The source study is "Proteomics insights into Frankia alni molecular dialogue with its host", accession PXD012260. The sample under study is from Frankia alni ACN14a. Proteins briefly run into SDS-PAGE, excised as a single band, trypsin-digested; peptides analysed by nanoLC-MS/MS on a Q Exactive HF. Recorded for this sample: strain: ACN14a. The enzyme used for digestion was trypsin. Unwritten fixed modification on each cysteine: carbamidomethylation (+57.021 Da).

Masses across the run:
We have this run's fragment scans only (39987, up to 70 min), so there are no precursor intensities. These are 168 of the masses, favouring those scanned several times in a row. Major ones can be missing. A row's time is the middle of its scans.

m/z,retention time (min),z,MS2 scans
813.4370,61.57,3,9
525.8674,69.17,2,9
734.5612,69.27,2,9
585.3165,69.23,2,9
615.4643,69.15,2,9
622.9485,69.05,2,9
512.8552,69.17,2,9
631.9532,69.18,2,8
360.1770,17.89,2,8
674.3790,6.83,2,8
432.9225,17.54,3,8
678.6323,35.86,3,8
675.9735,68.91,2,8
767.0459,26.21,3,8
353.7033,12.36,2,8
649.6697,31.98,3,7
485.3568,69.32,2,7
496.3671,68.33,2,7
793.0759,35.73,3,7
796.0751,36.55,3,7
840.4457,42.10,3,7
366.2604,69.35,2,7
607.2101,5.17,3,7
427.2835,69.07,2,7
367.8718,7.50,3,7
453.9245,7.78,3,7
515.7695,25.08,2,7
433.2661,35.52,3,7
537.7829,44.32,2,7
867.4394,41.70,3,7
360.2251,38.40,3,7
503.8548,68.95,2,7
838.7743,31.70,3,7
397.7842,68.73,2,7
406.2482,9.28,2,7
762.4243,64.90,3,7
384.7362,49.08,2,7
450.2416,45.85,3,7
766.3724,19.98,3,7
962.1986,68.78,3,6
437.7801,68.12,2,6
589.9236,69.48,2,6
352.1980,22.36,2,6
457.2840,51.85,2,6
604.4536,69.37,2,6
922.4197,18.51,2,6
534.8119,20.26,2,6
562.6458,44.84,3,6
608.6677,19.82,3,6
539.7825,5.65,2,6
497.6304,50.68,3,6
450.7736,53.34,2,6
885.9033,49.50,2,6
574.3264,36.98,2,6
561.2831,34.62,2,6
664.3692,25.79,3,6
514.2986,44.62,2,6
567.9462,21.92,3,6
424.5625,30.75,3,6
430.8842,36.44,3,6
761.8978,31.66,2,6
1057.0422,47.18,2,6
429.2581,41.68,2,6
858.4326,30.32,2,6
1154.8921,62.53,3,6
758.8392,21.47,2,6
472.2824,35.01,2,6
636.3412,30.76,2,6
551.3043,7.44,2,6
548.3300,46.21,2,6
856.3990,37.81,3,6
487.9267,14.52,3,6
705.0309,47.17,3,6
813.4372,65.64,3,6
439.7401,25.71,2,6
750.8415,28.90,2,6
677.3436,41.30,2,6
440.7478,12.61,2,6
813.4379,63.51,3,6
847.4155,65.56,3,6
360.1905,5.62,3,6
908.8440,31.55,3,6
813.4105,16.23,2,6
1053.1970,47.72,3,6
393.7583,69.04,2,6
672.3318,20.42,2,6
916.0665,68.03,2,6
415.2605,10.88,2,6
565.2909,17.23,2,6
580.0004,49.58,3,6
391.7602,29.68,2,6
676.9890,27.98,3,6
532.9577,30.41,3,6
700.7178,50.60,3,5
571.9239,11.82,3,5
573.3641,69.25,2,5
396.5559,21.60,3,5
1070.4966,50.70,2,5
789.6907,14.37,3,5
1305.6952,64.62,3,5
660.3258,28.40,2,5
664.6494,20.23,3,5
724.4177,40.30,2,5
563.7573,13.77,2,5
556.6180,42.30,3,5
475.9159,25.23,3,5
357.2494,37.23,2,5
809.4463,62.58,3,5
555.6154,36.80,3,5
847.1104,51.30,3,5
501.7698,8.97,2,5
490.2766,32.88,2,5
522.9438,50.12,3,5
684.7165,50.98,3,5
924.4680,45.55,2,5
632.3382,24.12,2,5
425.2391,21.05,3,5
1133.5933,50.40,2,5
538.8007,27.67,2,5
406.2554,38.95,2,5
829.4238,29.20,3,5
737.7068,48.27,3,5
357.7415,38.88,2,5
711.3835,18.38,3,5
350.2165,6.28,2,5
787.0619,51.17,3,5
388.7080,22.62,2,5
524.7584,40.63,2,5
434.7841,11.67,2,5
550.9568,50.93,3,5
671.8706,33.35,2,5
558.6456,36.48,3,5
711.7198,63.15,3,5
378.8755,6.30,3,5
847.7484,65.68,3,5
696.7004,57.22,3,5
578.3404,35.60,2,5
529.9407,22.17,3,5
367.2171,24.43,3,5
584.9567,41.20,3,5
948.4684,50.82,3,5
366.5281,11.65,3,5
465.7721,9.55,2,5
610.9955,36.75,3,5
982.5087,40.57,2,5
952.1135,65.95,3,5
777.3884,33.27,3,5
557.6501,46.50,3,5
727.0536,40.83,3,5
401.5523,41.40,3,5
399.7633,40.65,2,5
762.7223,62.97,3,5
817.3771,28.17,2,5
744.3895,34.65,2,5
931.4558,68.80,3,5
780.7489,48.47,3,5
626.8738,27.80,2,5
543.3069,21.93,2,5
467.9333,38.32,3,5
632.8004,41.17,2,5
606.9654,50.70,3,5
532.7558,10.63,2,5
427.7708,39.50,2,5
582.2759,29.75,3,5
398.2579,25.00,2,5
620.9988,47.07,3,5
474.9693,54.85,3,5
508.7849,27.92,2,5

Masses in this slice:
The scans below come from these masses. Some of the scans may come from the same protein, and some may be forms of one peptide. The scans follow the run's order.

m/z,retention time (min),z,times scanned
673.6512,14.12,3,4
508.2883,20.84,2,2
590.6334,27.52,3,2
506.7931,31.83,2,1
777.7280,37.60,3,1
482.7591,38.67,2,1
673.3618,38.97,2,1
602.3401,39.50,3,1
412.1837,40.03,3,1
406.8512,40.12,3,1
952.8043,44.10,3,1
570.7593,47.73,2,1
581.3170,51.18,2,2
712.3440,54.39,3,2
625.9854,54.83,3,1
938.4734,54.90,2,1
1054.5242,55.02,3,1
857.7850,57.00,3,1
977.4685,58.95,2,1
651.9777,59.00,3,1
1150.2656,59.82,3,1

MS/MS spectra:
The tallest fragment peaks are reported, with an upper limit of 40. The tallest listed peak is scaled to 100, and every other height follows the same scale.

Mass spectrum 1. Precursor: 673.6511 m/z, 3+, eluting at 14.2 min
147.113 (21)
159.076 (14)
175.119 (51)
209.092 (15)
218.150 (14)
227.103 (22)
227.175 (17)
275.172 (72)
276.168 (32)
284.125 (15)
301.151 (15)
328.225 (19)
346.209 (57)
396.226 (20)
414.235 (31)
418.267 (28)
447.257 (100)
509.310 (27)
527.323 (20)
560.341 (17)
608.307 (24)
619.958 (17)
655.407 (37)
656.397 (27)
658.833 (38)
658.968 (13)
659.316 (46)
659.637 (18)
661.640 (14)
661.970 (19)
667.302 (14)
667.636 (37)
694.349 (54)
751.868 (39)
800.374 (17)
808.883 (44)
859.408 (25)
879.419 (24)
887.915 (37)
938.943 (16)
Likeliest peptide: no reliable match

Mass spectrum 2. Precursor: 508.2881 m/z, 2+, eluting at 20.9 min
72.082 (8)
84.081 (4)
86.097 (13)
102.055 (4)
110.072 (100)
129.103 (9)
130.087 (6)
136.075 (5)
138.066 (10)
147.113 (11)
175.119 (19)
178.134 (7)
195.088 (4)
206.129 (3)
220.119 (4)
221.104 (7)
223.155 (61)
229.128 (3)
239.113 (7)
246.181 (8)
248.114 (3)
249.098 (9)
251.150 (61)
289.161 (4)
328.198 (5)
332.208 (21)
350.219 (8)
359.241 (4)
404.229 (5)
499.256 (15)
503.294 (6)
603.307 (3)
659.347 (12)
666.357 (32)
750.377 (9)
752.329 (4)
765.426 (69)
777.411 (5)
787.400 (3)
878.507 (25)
Likeliest peptide: HLVYVSAAR
Certainty: firm, 99%
Source protein: Probable acyl-CoA dehydrogenase fadE25 (FRAAL1982, Q0RPA1)
Annotated peaks:
mz,ion
72.082,V immonium
86.097,L/I immonium
110.072,H immonium
136.075,Y immonium
175.119,y1
223.155,a2
229.128,y2-NH3
251.150,b2
332.208,b3-H2O
350.219,b3
404.229,y4
503.294,y5
666.357,y6
765.426,y7
878.507,y8

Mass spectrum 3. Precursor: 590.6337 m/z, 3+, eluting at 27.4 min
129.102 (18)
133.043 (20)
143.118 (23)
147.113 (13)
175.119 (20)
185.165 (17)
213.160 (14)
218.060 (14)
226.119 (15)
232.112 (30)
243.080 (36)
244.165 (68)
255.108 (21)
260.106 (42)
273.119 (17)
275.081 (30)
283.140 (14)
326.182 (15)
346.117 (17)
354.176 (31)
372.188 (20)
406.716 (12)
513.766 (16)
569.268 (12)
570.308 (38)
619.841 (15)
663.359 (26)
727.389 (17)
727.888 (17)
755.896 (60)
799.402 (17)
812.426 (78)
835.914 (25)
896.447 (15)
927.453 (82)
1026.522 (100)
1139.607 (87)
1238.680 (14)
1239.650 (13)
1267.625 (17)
Likeliest peptide: VCGGASVIVDGERPEPK
Certainty: firm, 99%
Source protein: RNA polymerase-binding protein RbpA (rbpA, Q0RJ98)
Annotated peaks:
mz,ion
129.102,y1-H2O
133.043,C(cam) immonium
147.113,y1
185.165,int(VI-CO)
213.160,int(VI)
218.060,int(CG)
232.112,a2
244.165,y2
260.106,b2
273.119,int(GGAS)
275.081,int(CGG)
346.117,int(CGGA)
406.716,y7 2+
513.766,y9 2+
570.308,y10 2+
619.841,y11 2+
663.359,y12 2+
727.389,y14 2+
727.888,y14 2+ 13C
755.896,y15 2+
812.426,y7
835.914,y16 2+
927.453,y8
1026.522,y9
1139.607,y10
1238.680,y11

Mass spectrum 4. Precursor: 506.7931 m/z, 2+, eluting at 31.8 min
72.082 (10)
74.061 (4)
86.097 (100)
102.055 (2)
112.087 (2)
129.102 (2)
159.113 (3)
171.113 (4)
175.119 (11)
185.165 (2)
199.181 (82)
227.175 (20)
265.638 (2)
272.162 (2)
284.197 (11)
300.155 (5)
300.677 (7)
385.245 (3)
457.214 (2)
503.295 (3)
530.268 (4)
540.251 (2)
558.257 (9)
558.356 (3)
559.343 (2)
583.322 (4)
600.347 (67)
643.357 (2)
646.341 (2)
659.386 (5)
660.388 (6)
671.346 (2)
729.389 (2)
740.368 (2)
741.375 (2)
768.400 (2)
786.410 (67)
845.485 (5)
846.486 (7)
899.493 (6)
Likeliest peptide: IIGEPGTGLR
Certainty: firm, 99%
Source protein: Probable acyl-CoA dehydrogenase fadE25 (FRAAL1982, Q0RPA1)
Annotated peaks:
mz,ion
74.061,T immonium
86.097,L/I immonium
102.055,E immonium
112.087,R-NH3 immonium
171.113,int(IG)
175.119,y1
199.181,a2
227.175,b2
272.162,int(TGL)
284.197,b3
300.155,int(IGE)
300.677,y6 2+
503.295,y5
583.322,y6-NH3
600.347,y6
729.389,y7
768.400,y8-H2O
786.410,y8
899.493,y9
Likely co-fragmented peptide: RGENTISVTGNVLR (3+), giving b4 457.214, y6 659.386, b6 671.346, y8 845.485

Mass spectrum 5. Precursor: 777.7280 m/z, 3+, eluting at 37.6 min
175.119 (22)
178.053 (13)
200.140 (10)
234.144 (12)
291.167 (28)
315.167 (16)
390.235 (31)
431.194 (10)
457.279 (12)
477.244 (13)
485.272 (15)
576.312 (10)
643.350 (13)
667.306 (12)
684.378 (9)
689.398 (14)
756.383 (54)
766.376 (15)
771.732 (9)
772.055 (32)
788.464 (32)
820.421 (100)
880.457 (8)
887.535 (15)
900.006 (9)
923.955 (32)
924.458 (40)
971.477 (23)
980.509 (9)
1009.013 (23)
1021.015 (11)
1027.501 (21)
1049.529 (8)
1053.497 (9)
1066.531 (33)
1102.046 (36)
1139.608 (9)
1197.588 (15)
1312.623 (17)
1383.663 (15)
Likeliest peptide: KADGISAFVVHRDDPGFEVGSK
Certainty: firm, 99%
Source protein: Probable acyl-CoA dehydrogenase fadE25 (FRAAL1982, Q0RPA1)
Annotated peaks:
mz,ion
200.140,b2
234.144,y2
291.167,y3
315.167,b3
390.235,y4
431.194,int(PGFE)
457.279,a5
485.272,b5
643.350,b7
756.383,b14 2+
771.732,parent-H2O 3+
772.055,parent-NH3 3+
820.421,y8
923.955,y17 2+
924.458,y17 2+ 13C
971.477,b18 2+
980.509,y18 2+
1009.013,y19 2+
1021.015,b19 2+
1049.529,b20 2+
1066.531,y20 2+
1102.046,y21 2+
Likely co-fragmented peptide: VSDIDHVVLVGGSTR (2+), giving y1 175.119, y5 477.244, y6 576.312, b6 667.306, y7 689.398, b7 766.376, y8 788.464, y9 887.535

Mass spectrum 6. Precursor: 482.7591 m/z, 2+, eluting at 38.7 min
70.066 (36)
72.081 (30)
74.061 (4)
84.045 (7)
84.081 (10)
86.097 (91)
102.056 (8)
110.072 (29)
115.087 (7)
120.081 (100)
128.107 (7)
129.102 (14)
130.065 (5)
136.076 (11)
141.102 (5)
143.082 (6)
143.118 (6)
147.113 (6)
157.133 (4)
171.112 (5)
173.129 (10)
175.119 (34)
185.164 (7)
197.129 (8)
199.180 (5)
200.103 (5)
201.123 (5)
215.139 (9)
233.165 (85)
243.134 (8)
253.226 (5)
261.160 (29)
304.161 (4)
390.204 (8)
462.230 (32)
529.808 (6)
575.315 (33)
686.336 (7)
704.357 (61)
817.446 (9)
Likeliest peptide: FLEIGTER
Certainty: firm, 99%
Source protein: Transcriptional regulator (FRAAL3267, Q0RKP4)
Annotated peaks:
mz,ion
74.061,T immonium
84.045,E-H2O immonium
86.097,L/I immonium
102.056,E immonium
120.081,F immonium
143.118,int(IG-CO)
171.112,int(IG)
175.119,y1
215.139,int(LE-CO)
233.165,a2
243.134,int(LE)
261.160,b2
304.161,y2
390.204,b3
462.230,y4
575.315,y5
704.357,y6
817.446,y7

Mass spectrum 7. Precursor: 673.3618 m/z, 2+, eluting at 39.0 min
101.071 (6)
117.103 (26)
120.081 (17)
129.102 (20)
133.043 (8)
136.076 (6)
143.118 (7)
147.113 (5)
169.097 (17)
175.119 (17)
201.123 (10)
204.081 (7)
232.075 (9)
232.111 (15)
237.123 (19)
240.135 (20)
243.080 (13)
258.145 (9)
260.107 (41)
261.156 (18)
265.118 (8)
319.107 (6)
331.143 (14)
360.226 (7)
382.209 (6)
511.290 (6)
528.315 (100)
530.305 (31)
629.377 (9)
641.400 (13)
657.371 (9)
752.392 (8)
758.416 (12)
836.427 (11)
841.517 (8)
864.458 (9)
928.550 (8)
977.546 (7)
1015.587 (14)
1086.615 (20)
Likeliest peptide: VCASSSLIPAVNK
Certainty: firm, 99%
Source protein: Probable acyl-CoA dehydrogenase fadE25 (FRAAL1982, Q0RPA1)
Annotated peaks:
mz,ion
129.102,y1-H2O
133.043,C(cam) immonium
147.113,y1
169.097,int(PA)
201.123,int(SL)
204.081,int(CA-CO)
232.075,int(CA)
232.111,a2
260.107,b2
261.156,y2
319.107,int(CAS)
331.143,b3
360.226,y3
382.209,int(PAVN)
511.290,y5-NH3
528.315,y5
641.400,y6
841.517,y8
928.550,y9
1015.587,y10
1086.615,y11

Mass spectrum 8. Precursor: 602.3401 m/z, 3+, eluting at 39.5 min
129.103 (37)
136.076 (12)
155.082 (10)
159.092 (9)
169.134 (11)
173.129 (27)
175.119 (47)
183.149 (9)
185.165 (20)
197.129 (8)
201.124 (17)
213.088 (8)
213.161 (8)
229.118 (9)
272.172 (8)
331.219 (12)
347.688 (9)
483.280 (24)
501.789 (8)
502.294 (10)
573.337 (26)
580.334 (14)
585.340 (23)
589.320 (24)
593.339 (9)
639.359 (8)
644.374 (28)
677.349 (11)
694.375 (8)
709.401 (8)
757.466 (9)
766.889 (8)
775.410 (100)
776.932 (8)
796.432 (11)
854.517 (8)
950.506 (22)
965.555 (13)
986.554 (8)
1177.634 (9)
Likeliest peptide: LVDRPAGPSGPLATLSPR isolated at M+1
Certainty: good, 90%
Source protein: Transcriptional regulator (FRAAL3267, Q0RKP4)
Annotated peaks:
mz,ion
175.119,y1
185.165,a2
213.161,b2
272.172,y2
573.337,y5
644.374,y6
709.401,b7
757.466,y7
796.432,y16 2+
854.517,y8
950.506,b10

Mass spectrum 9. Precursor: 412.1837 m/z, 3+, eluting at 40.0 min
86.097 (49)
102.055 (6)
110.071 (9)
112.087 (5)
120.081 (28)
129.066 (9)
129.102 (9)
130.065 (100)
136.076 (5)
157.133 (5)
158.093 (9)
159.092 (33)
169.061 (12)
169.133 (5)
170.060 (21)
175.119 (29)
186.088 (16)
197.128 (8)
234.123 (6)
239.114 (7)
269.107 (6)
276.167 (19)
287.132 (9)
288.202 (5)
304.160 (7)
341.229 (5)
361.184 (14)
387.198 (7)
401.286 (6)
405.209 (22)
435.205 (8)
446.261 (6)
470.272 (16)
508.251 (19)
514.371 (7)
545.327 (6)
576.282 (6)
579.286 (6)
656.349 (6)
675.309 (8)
Likeliest peptide: THWDM[Oxidation]LMER
Certainty: good, 90%
Runners-up: THWDMLM[Oxidation]ER (speculative, 5%)
Source protein: RNA polymerase-binding protein RbpA (rbpA, Q0RJ98)
Annotated peaks for the leading candidate:
mz,ion
86.097,L/I immonium
102.055,E immonium
110.071,H immonium
112.087,R-NH3 immonium
158.093,y1-NH3
159.092,W immonium
175.119,y1
239.114,b2
287.132,y2-NH3
304.160,y2
435.205,y3

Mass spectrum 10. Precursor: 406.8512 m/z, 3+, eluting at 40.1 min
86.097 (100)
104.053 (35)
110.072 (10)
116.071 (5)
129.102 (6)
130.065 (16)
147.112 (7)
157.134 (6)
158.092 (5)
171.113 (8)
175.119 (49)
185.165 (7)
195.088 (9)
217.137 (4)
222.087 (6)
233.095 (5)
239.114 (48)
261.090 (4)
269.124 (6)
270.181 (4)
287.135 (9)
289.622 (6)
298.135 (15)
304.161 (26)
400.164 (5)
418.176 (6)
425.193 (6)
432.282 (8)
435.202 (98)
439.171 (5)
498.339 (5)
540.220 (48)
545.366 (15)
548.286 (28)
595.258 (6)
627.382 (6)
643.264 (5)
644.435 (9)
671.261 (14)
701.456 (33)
Against scan 9, this peptide measures about 16.00 Da lighter. The peaks in common include that scan's b2, y1, y2 and y3.
Likeliest peptide: THWDMLMER
Certainty: firm, 99%
Source protein: RNA polymerase-binding protein RbpA (rbpA, Q0RJ98)
Annotated peaks:
mz,ion
86.097,L/I immonium
104.053,M immonium
110.072,H immonium
158.092,y1-NH3
175.119,y1
233.095,int(ME-CO)
239.114,b2
261.090,int(ME)
287.135,y2-NH3
304.161,y2
418.176,y3-NH3
425.193,b3
435.202,y3
439.171,int(HWD)
540.220,b4
548.286,y4
643.264,a5
671.261,b5
Likely co-fragmented peptide: LGVLATIK (2+), giving y1 147.112, b2 171.113, b3 270.181, y4 432.282, y5 545.366, y6 644.435, y7 701.456

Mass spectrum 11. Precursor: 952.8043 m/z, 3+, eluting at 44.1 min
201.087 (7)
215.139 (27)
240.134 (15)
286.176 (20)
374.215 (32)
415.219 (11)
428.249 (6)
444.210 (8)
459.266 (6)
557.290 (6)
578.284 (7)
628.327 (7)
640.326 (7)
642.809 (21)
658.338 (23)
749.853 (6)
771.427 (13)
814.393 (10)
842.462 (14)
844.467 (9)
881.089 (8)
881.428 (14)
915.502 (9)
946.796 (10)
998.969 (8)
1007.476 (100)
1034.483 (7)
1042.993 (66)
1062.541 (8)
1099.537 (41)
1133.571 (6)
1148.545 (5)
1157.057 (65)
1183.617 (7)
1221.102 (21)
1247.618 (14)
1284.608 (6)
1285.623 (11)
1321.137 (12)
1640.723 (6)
Likeliest peptide: TLAEKDIAPFAAEVDEHERFPDQAR isolated at M+1
Certainty: good, 90%
Source protein: Probable acyl-CoA dehydrogenase fadE25 (FRAAL1982, Q0RPA1)
Annotated peaks:
mz,ion
201.087,int(AE)
215.139,b2
286.176,b3
374.215,y3
415.219,b4
428.249,int(KDIA)
444.210,int(AEKD)
578.284,y9 2+
640.326,b6-H2O
642.809,y10 2+
658.338,b6
749.853,y12 2+
771.427,b7
842.462,b8
881.089,y23 3+
881.428,y23 3+ 13C
946.796,parent-NH3 3+
998.969,y17-NH3 2+
1007.476,y17 2+
1034.483,y18-NH3 2+
1042.993,y18 2+
1099.537,y19 2+
1148.545,y20-NH3 2+
1157.057,y20 2+
1221.102,y21 2+
1284.608,y10
1285.623,y22 2+
1321.137,y23 2+

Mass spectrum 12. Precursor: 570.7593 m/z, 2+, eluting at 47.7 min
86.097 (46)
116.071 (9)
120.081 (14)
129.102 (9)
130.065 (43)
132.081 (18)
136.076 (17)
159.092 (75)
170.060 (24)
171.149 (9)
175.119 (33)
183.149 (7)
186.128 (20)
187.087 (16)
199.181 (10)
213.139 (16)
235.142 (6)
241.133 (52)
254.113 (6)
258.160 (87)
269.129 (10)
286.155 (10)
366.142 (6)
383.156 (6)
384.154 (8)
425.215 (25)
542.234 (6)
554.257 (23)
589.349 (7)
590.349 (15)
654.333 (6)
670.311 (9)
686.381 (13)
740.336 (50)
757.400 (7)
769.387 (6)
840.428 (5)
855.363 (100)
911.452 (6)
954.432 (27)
Likeliest peptide: WVDWESYR
Certainty: firm, 99%
Source protein: Isopentenyl-diphosphate Delta-isomerase (idi, Q0RBQ7)
Annotated peaks:
mz,ion
136.076,Y immonium
159.092,W immonium
175.119,y1
258.160,a2
286.155,b2
425.215,y3
554.257,y4
740.336,y5
855.363,y6
954.432,y7

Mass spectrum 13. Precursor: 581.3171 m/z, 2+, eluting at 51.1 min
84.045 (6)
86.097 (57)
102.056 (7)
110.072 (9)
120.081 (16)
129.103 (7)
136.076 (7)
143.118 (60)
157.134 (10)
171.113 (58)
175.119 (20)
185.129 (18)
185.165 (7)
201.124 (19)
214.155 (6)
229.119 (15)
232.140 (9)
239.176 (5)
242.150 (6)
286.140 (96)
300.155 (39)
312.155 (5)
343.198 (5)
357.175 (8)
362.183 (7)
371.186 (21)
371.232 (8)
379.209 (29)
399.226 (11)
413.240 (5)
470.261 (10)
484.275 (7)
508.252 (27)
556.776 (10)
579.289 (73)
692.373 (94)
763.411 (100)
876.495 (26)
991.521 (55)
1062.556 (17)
Likeliest peptide: VALADDAALFR
Certainty: fair, 65%
Runners-up: VALDADAALFR (speculative, 25%)
Source protein: Transcriptional regulator (FRAAL3267, Q0RKP4), if the peptide is right
Annotated peaks for the leading candidate:
mz,ion
86.097,L/I immonium
120.081,F immonium
143.118,a2
171.113,b2
175.119,y1
300.155,int(LAD)
470.261,b5
692.373,y6
991.521,y9
1062.556,y10

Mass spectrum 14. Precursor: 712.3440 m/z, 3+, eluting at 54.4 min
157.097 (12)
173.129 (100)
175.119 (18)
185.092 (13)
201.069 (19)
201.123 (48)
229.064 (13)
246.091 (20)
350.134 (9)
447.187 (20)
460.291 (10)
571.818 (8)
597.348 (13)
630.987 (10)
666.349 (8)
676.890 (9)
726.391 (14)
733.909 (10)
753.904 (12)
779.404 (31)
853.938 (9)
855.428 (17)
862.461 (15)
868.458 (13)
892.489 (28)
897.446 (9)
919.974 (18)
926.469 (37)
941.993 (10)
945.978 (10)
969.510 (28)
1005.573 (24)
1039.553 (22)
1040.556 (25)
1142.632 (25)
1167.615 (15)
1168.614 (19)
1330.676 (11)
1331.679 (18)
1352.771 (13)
Likeliest peptide: MNPSFDLYQLAEEHTALR
Certainty: firm, 99%
Source protein: Probable acyl-CoA dehydrogenase fadE25 (FRAAL1982, Q0RPA1)
Annotated peaks:
mz,ion
175.119,y1
229.064,b2-NH3
246.091,b2
350.134,int(SFD)
447.187,int(PSFD)
460.291,y4
597.348,y5
726.391,y6
855.428,y7
926.469,y8
1039.553,y9
1040.556,y9 13C
1167.615,y10
1168.614,y10 13C
1330.676,y11

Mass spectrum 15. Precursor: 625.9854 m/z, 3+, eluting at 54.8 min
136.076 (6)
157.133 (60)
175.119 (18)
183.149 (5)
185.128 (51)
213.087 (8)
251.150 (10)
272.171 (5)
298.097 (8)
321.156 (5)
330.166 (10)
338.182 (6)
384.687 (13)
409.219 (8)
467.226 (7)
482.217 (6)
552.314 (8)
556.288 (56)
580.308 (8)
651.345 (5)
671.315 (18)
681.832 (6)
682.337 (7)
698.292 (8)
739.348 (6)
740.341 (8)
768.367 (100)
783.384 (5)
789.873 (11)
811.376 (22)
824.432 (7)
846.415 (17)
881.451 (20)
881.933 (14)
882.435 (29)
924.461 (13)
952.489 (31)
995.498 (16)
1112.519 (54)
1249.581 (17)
Likeliest peptide: LALTDLHCALPDFAYR
Certainty: firm, 99%
Source protein: Isopentenyl-diphosphate Delta-isomerase (idi, Q0RBQ7)
Annotated peaks:
mz,ion
136.076,Y immonium
157.133,a2
175.119,y1
185.128,b2
213.087,int(PD)
251.150,int(LH)
298.097,int(HC)
321.156,y2-NH3
330.166,int(LTD)
338.182,y2
384.687,y6 2+
409.219,y3
467.226,int(TDLH)
482.217,int(LHCA)
556.288,y4
671.315,y5
681.832,y11 2+
682.337,y11 2+ 13C
739.348,y12 2+
768.367,y6
789.873,y13 2+
846.415,y14 2+
881.451,y7
881.933,y15 2+
924.461,b8
952.489,y8
995.498,b9
1112.519,y9
1249.581,y10

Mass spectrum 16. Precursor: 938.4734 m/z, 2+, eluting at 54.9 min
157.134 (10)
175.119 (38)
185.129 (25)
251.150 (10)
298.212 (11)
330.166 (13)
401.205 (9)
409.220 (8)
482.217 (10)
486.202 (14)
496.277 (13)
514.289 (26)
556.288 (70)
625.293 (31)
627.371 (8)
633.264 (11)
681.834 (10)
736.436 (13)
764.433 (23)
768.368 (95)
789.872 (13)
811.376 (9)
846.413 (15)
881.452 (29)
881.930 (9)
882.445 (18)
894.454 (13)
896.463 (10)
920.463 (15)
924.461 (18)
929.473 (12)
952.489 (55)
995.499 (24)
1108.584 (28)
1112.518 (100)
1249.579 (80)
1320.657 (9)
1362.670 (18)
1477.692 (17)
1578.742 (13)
Same neutral mass as scan 15, at another charge and at about the same time. The peaks in common include that scan's y7, y8, y9, y10, y11 2+, y13 2+, y14 2+ and y15 2+.
Likeliest peptide: LALTDLHCALPDFAYR
Certainty: firm, 99%
Source protein: Isopentenyl-diphosphate Delta-isomerase (idi, Q0RBQ7)
Annotated peaks:
mz,ion
157.134,a2
175.119,y1
185.129,b2
251.150,int(LH)
298.212,b3
330.166,int(LTD)
401.205,int(ALTD)
409.220,y3
482.217,int(LHCA)
496.277,b5-H2O
514.289,b5
556.288,y4
625.293,y10 2+
627.371,b6
681.834,y11 2+
736.436,a7
764.433,b7
768.368,y6
789.872,y13 2+
846.413,y14 2+
881.452,y7
881.930,y15 2+
896.463,a8
924.461,b8
929.473,parent-H2O 2+
952.489,y8
995.499,b9
1108.584,b10
1112.518,y9
1249.579,y10
1320.657,b12
1362.670,y11
1477.692,y12
1578.742,y13

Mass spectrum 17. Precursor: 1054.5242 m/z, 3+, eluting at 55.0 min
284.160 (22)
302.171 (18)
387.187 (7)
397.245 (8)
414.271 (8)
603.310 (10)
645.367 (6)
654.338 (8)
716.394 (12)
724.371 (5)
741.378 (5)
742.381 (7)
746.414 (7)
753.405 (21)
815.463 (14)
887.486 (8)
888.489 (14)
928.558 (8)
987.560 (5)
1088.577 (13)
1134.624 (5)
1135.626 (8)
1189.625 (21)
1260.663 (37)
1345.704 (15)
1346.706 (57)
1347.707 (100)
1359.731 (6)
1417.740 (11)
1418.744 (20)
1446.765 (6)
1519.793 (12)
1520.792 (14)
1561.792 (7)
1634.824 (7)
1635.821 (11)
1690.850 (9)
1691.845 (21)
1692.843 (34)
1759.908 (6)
Likeliest peptide: AGFAAVHVPESYGGQGADSVATCIVIEEVAR isolated at M+1
Certainty: good, 90%
Source protein: Probable acyl-CoA dehydrogenase fadE25 (FRAAL1982, Q0RPA1)
Annotated peaks:
mz,ion
603.310,y5
654.338,b7
716.394,y6
753.405,b8
815.463,y7
1088.577,y9
1189.625,y10
1260.663,y11
1359.731,y12
1446.765,y13
1561.792,y14

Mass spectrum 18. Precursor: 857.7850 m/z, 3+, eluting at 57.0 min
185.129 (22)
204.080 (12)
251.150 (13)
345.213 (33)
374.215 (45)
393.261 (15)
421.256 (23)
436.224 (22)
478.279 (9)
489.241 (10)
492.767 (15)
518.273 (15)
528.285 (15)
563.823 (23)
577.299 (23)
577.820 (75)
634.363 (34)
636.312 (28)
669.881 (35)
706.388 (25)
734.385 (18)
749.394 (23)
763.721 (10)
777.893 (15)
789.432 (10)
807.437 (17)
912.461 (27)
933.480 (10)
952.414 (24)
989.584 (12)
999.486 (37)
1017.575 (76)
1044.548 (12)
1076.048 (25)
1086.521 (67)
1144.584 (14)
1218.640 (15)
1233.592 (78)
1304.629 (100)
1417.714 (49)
Likeliest peptide: LAVHGLDTPLHLAFSSYLFDAAGR
Certainty: firm, 99%
Source protein: Isopentenyl-diphosphate Delta-isomerase (idi, Q0RBQ7)
Annotated peaks:
mz,ion
185.129,b2
251.150,int(LH)
374.215,y4
393.261,a4
421.256,b4
478.279,b5
489.241,y5
577.820,b11 2+
634.363,b12 2+
636.312,y6
669.881,b13 2+
706.388,b7
749.394,y7
777.893,y14 2+
789.432,b8-H2O
807.437,b8
912.461,y8
933.480,y17 2+
989.584,a10
999.486,y9
1017.575,b10
1076.048,y20 2+
1086.521,y10
1144.584,y21 2+
1233.592,y11
1304.629,y12
1417.714,y13

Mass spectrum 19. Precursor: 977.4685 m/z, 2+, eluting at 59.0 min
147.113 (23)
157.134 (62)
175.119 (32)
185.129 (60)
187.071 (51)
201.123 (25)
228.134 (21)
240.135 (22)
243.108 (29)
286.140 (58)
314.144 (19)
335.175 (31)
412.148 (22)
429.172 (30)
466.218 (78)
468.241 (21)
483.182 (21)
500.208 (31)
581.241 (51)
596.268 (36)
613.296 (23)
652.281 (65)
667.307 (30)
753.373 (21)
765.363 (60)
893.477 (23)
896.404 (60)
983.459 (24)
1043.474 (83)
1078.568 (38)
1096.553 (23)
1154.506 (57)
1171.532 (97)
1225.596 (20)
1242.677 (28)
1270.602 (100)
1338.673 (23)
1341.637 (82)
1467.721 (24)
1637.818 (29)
Likeliest peptide: AIADNQAVQFMLADMGMK
Certainty: firm, 99%
Source protein: Probable acyl-CoA dehydrogenase fadE25 (FRAAL1982, Q0RPA1)
Annotated peaks:
mz,ion
147.113,y1
157.134,a2
185.129,b2
228.134,int(VQ)
243.108,int(NQ)
314.144,int(NQA)
335.175,y3
429.172,int(ADNQ)
466.218,y4
581.241,y5
596.268,b6-NH3
613.296,b6
652.281,y6
667.307,b7-NH3
765.363,y7
896.404,y8
1043.474,y9
1154.506,y10-NH3
1171.532,y10
1270.602,y11
1341.637,y12
Likely co-fragmented peptide: EGVVTVEESNTFGLELELTEGMRFDK (3+), giving b2 187.071, b3 286.140, y6 753.373, y8 983.459, y9 1096.553, y10 1225.596, y11 1338.673, y12 1467.721, y14 1637.818

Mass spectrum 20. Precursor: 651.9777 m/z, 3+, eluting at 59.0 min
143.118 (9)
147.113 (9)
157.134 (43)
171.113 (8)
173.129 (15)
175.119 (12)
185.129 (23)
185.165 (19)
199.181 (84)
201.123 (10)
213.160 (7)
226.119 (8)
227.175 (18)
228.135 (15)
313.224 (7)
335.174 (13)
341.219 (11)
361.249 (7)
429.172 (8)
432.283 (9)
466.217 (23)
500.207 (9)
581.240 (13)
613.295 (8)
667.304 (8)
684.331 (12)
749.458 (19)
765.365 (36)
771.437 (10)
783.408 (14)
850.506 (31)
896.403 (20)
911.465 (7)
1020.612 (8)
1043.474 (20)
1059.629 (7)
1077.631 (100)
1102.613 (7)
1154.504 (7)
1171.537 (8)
Same neutral mass as scan 19, in a different charge state and at about the same time. The peaks in common include scan 19's y1, y3, y4, y5, y7, y8, y9 and y10.
Likeliest peptide: AIADNQAVQFMLADMGMK
Certainty: firm, 99%
Source protein: Probable acyl-CoA dehydrogenase fadE25 (FRAAL1982, Q0RPA1)
Annotated peaks:
mz,ion
147.113,y1
157.134,a2
185.129,b2
335.174,y3
429.172,int(ADNQ)
466.217,y4
581.240,y5
613.295,b6
667.304,b7-NH3
684.331,b7
765.365,y7
783.408,b8
896.403,y8
911.465,b9
1043.474,y9
1154.504,y10-NH3
1171.537,y10
Likely co-fragmented peptide: LIGGLTGFLATLK (2+), giving b2 227.175, b4 341.219, y4 432.283, y7 749.458, y8 850.506, y10 1020.612, y11 1077.631

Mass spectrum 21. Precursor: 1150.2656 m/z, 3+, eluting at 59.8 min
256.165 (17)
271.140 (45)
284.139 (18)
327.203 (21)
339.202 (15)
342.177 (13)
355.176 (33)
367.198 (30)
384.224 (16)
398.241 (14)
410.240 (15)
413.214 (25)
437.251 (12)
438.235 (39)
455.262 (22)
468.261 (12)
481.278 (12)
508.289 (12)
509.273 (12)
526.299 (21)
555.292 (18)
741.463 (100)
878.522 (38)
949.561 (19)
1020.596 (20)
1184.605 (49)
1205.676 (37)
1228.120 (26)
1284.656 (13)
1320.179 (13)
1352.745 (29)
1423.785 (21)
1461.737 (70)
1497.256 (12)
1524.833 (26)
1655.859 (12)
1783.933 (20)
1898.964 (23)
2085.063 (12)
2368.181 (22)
Likeliest peptide: QAALAAPWALSPWSVDQMTAFGQAAHPLTAALR isolated at M+1
Certainty: firm, 99%
Source protein: Isopentenyl-diphosphate Delta-isomerase (idi, Q0RBQ7)
Annotated peaks:
mz,ion
256.165,int(AAL)
271.140,b3
284.139,int(PW)
327.203,int(AALA)
355.176,int(APW)
367.198,b4-NH3
384.224,b4
437.251,b5-H2O
438.235,b5-NH3
455.262,b5
468.261,int(PWAL)
508.289,b6-H2O
509.273,b6-NH3
526.299,b6
555.292,int(PWALS)
741.463,y7
878.522,y8
949.561,y9
1020.596,y10
1184.605,y22 2+
1205.676,y12
1228.120,y23 2+
1284.656,y24 2+
1320.179,y25 2+
1352.745,y13
1423.785,y14
1461.737,y27 2+
1497.256,y28 2+
1524.833,y15
1655.859,y16
1783.933,y17
1898.964,y18
2085.063,y20
2368.181,y22

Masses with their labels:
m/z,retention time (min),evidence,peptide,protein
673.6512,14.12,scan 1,unlabelled,-
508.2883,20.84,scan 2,HLVYVSAAR,Probable acyl-CoA dehydrogenase fadE25 (Q0RPA1)
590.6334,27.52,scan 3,VCGGASVIVDGERPEPK,rbpA
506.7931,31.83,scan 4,IIGEPGTGLR,Probable acyl-CoA dehydrogenase fadE25 (Q0RPA1)
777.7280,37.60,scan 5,KADGISAFVVHRDDPGFEVGSK,Probable acyl-CoA dehydrogenase fadE25 (Q0RPA1)
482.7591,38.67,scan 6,FLEIGTER,Transcriptional regulator (Q0RKP4)
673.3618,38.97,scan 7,VCASSSLIPAVNK,Probable acyl-CoA dehydrogenase fadE25 (Q0RPA1)
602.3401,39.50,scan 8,LVDRPAGPSGPLATLSPR isolated at M+1,Transcriptional regulator (Q0RKP4)
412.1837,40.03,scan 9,THWDM[Oxidation]LMER (site uncertain),rbpA
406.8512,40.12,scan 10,THWDMLMER,rbpA
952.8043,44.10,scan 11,TLAEKDIAPFAAEVDEHERFPDQAR isolated at M+1,Probable acyl-CoA dehydrogenase fadE25 (Q0RPA1)
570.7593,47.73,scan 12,WVDWESYR,idi
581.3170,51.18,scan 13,VALADDAALFR (uncertain),"Transcriptional regulator (Q0RKP4), if the peptide is right"
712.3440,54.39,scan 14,MNPSFDLYQLAEEHTALR,Probable acyl-CoA dehydrogenase fadE25 (Q0RPA1)
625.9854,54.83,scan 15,LALTDLHCALPDFAYR,idi
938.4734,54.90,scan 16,LALTDLHCALPDFAYR,idi
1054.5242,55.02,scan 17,AGFAAVHVPESYGGQGADSVATCIVIEEVAR isolated at M+1,Probable acyl-CoA dehydrogenase fadE25 (Q0RPA1)
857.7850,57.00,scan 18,LAVHGLDTPLHLAFSSYLFDAAGR,idi
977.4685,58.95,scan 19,AIADNQAVQFMLADMGMK,Probable acyl-CoA dehydrogenase fadE25 (Q0RPA1)
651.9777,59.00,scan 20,AIADNQAVQFMLADMGMK,Probable acyl-CoA dehydrogenase fadE25 (Q0RPA1)
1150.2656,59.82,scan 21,QAALAAPWALSPWSVDQMTAFGQAAHPLTAALR isolated at M+1,idi

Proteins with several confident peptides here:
- Scans 2, 4, 5, 7, 11, 14, 17, 19 and 20: 8 peptides of Probable acyl-CoA dehydrogenase fadE25 (FRAAL1982, Q0RPA1). These scans cover residues 1-18, 23-47, 53-96, 183-204, 230-239, 280-297 and 303-311 of its 387 residues.
- Scans 3, 9 and 10: 2 peptides of RNA polymerase-binding protein RbpA (rbpA, Q0RJ98). These scans cover residues 45-61 and 68-76 of its 103 residues.
- Scans 6 and 8: 2 peptides of Transcriptional regulator (FRAAL3267, Q0RKP4). These scans cover residues 93-100 and 137-154 of its 220 residues. Scan 13 may belong here too.
- Scans 12, 15, 16, 18 and 21: 4 peptides of Isopentenyl-diphosphate Delta-isomerase (idi, Q0RBQ7). These scans cover residues 32-55, 100-115 and 151-191 of its 194 residues.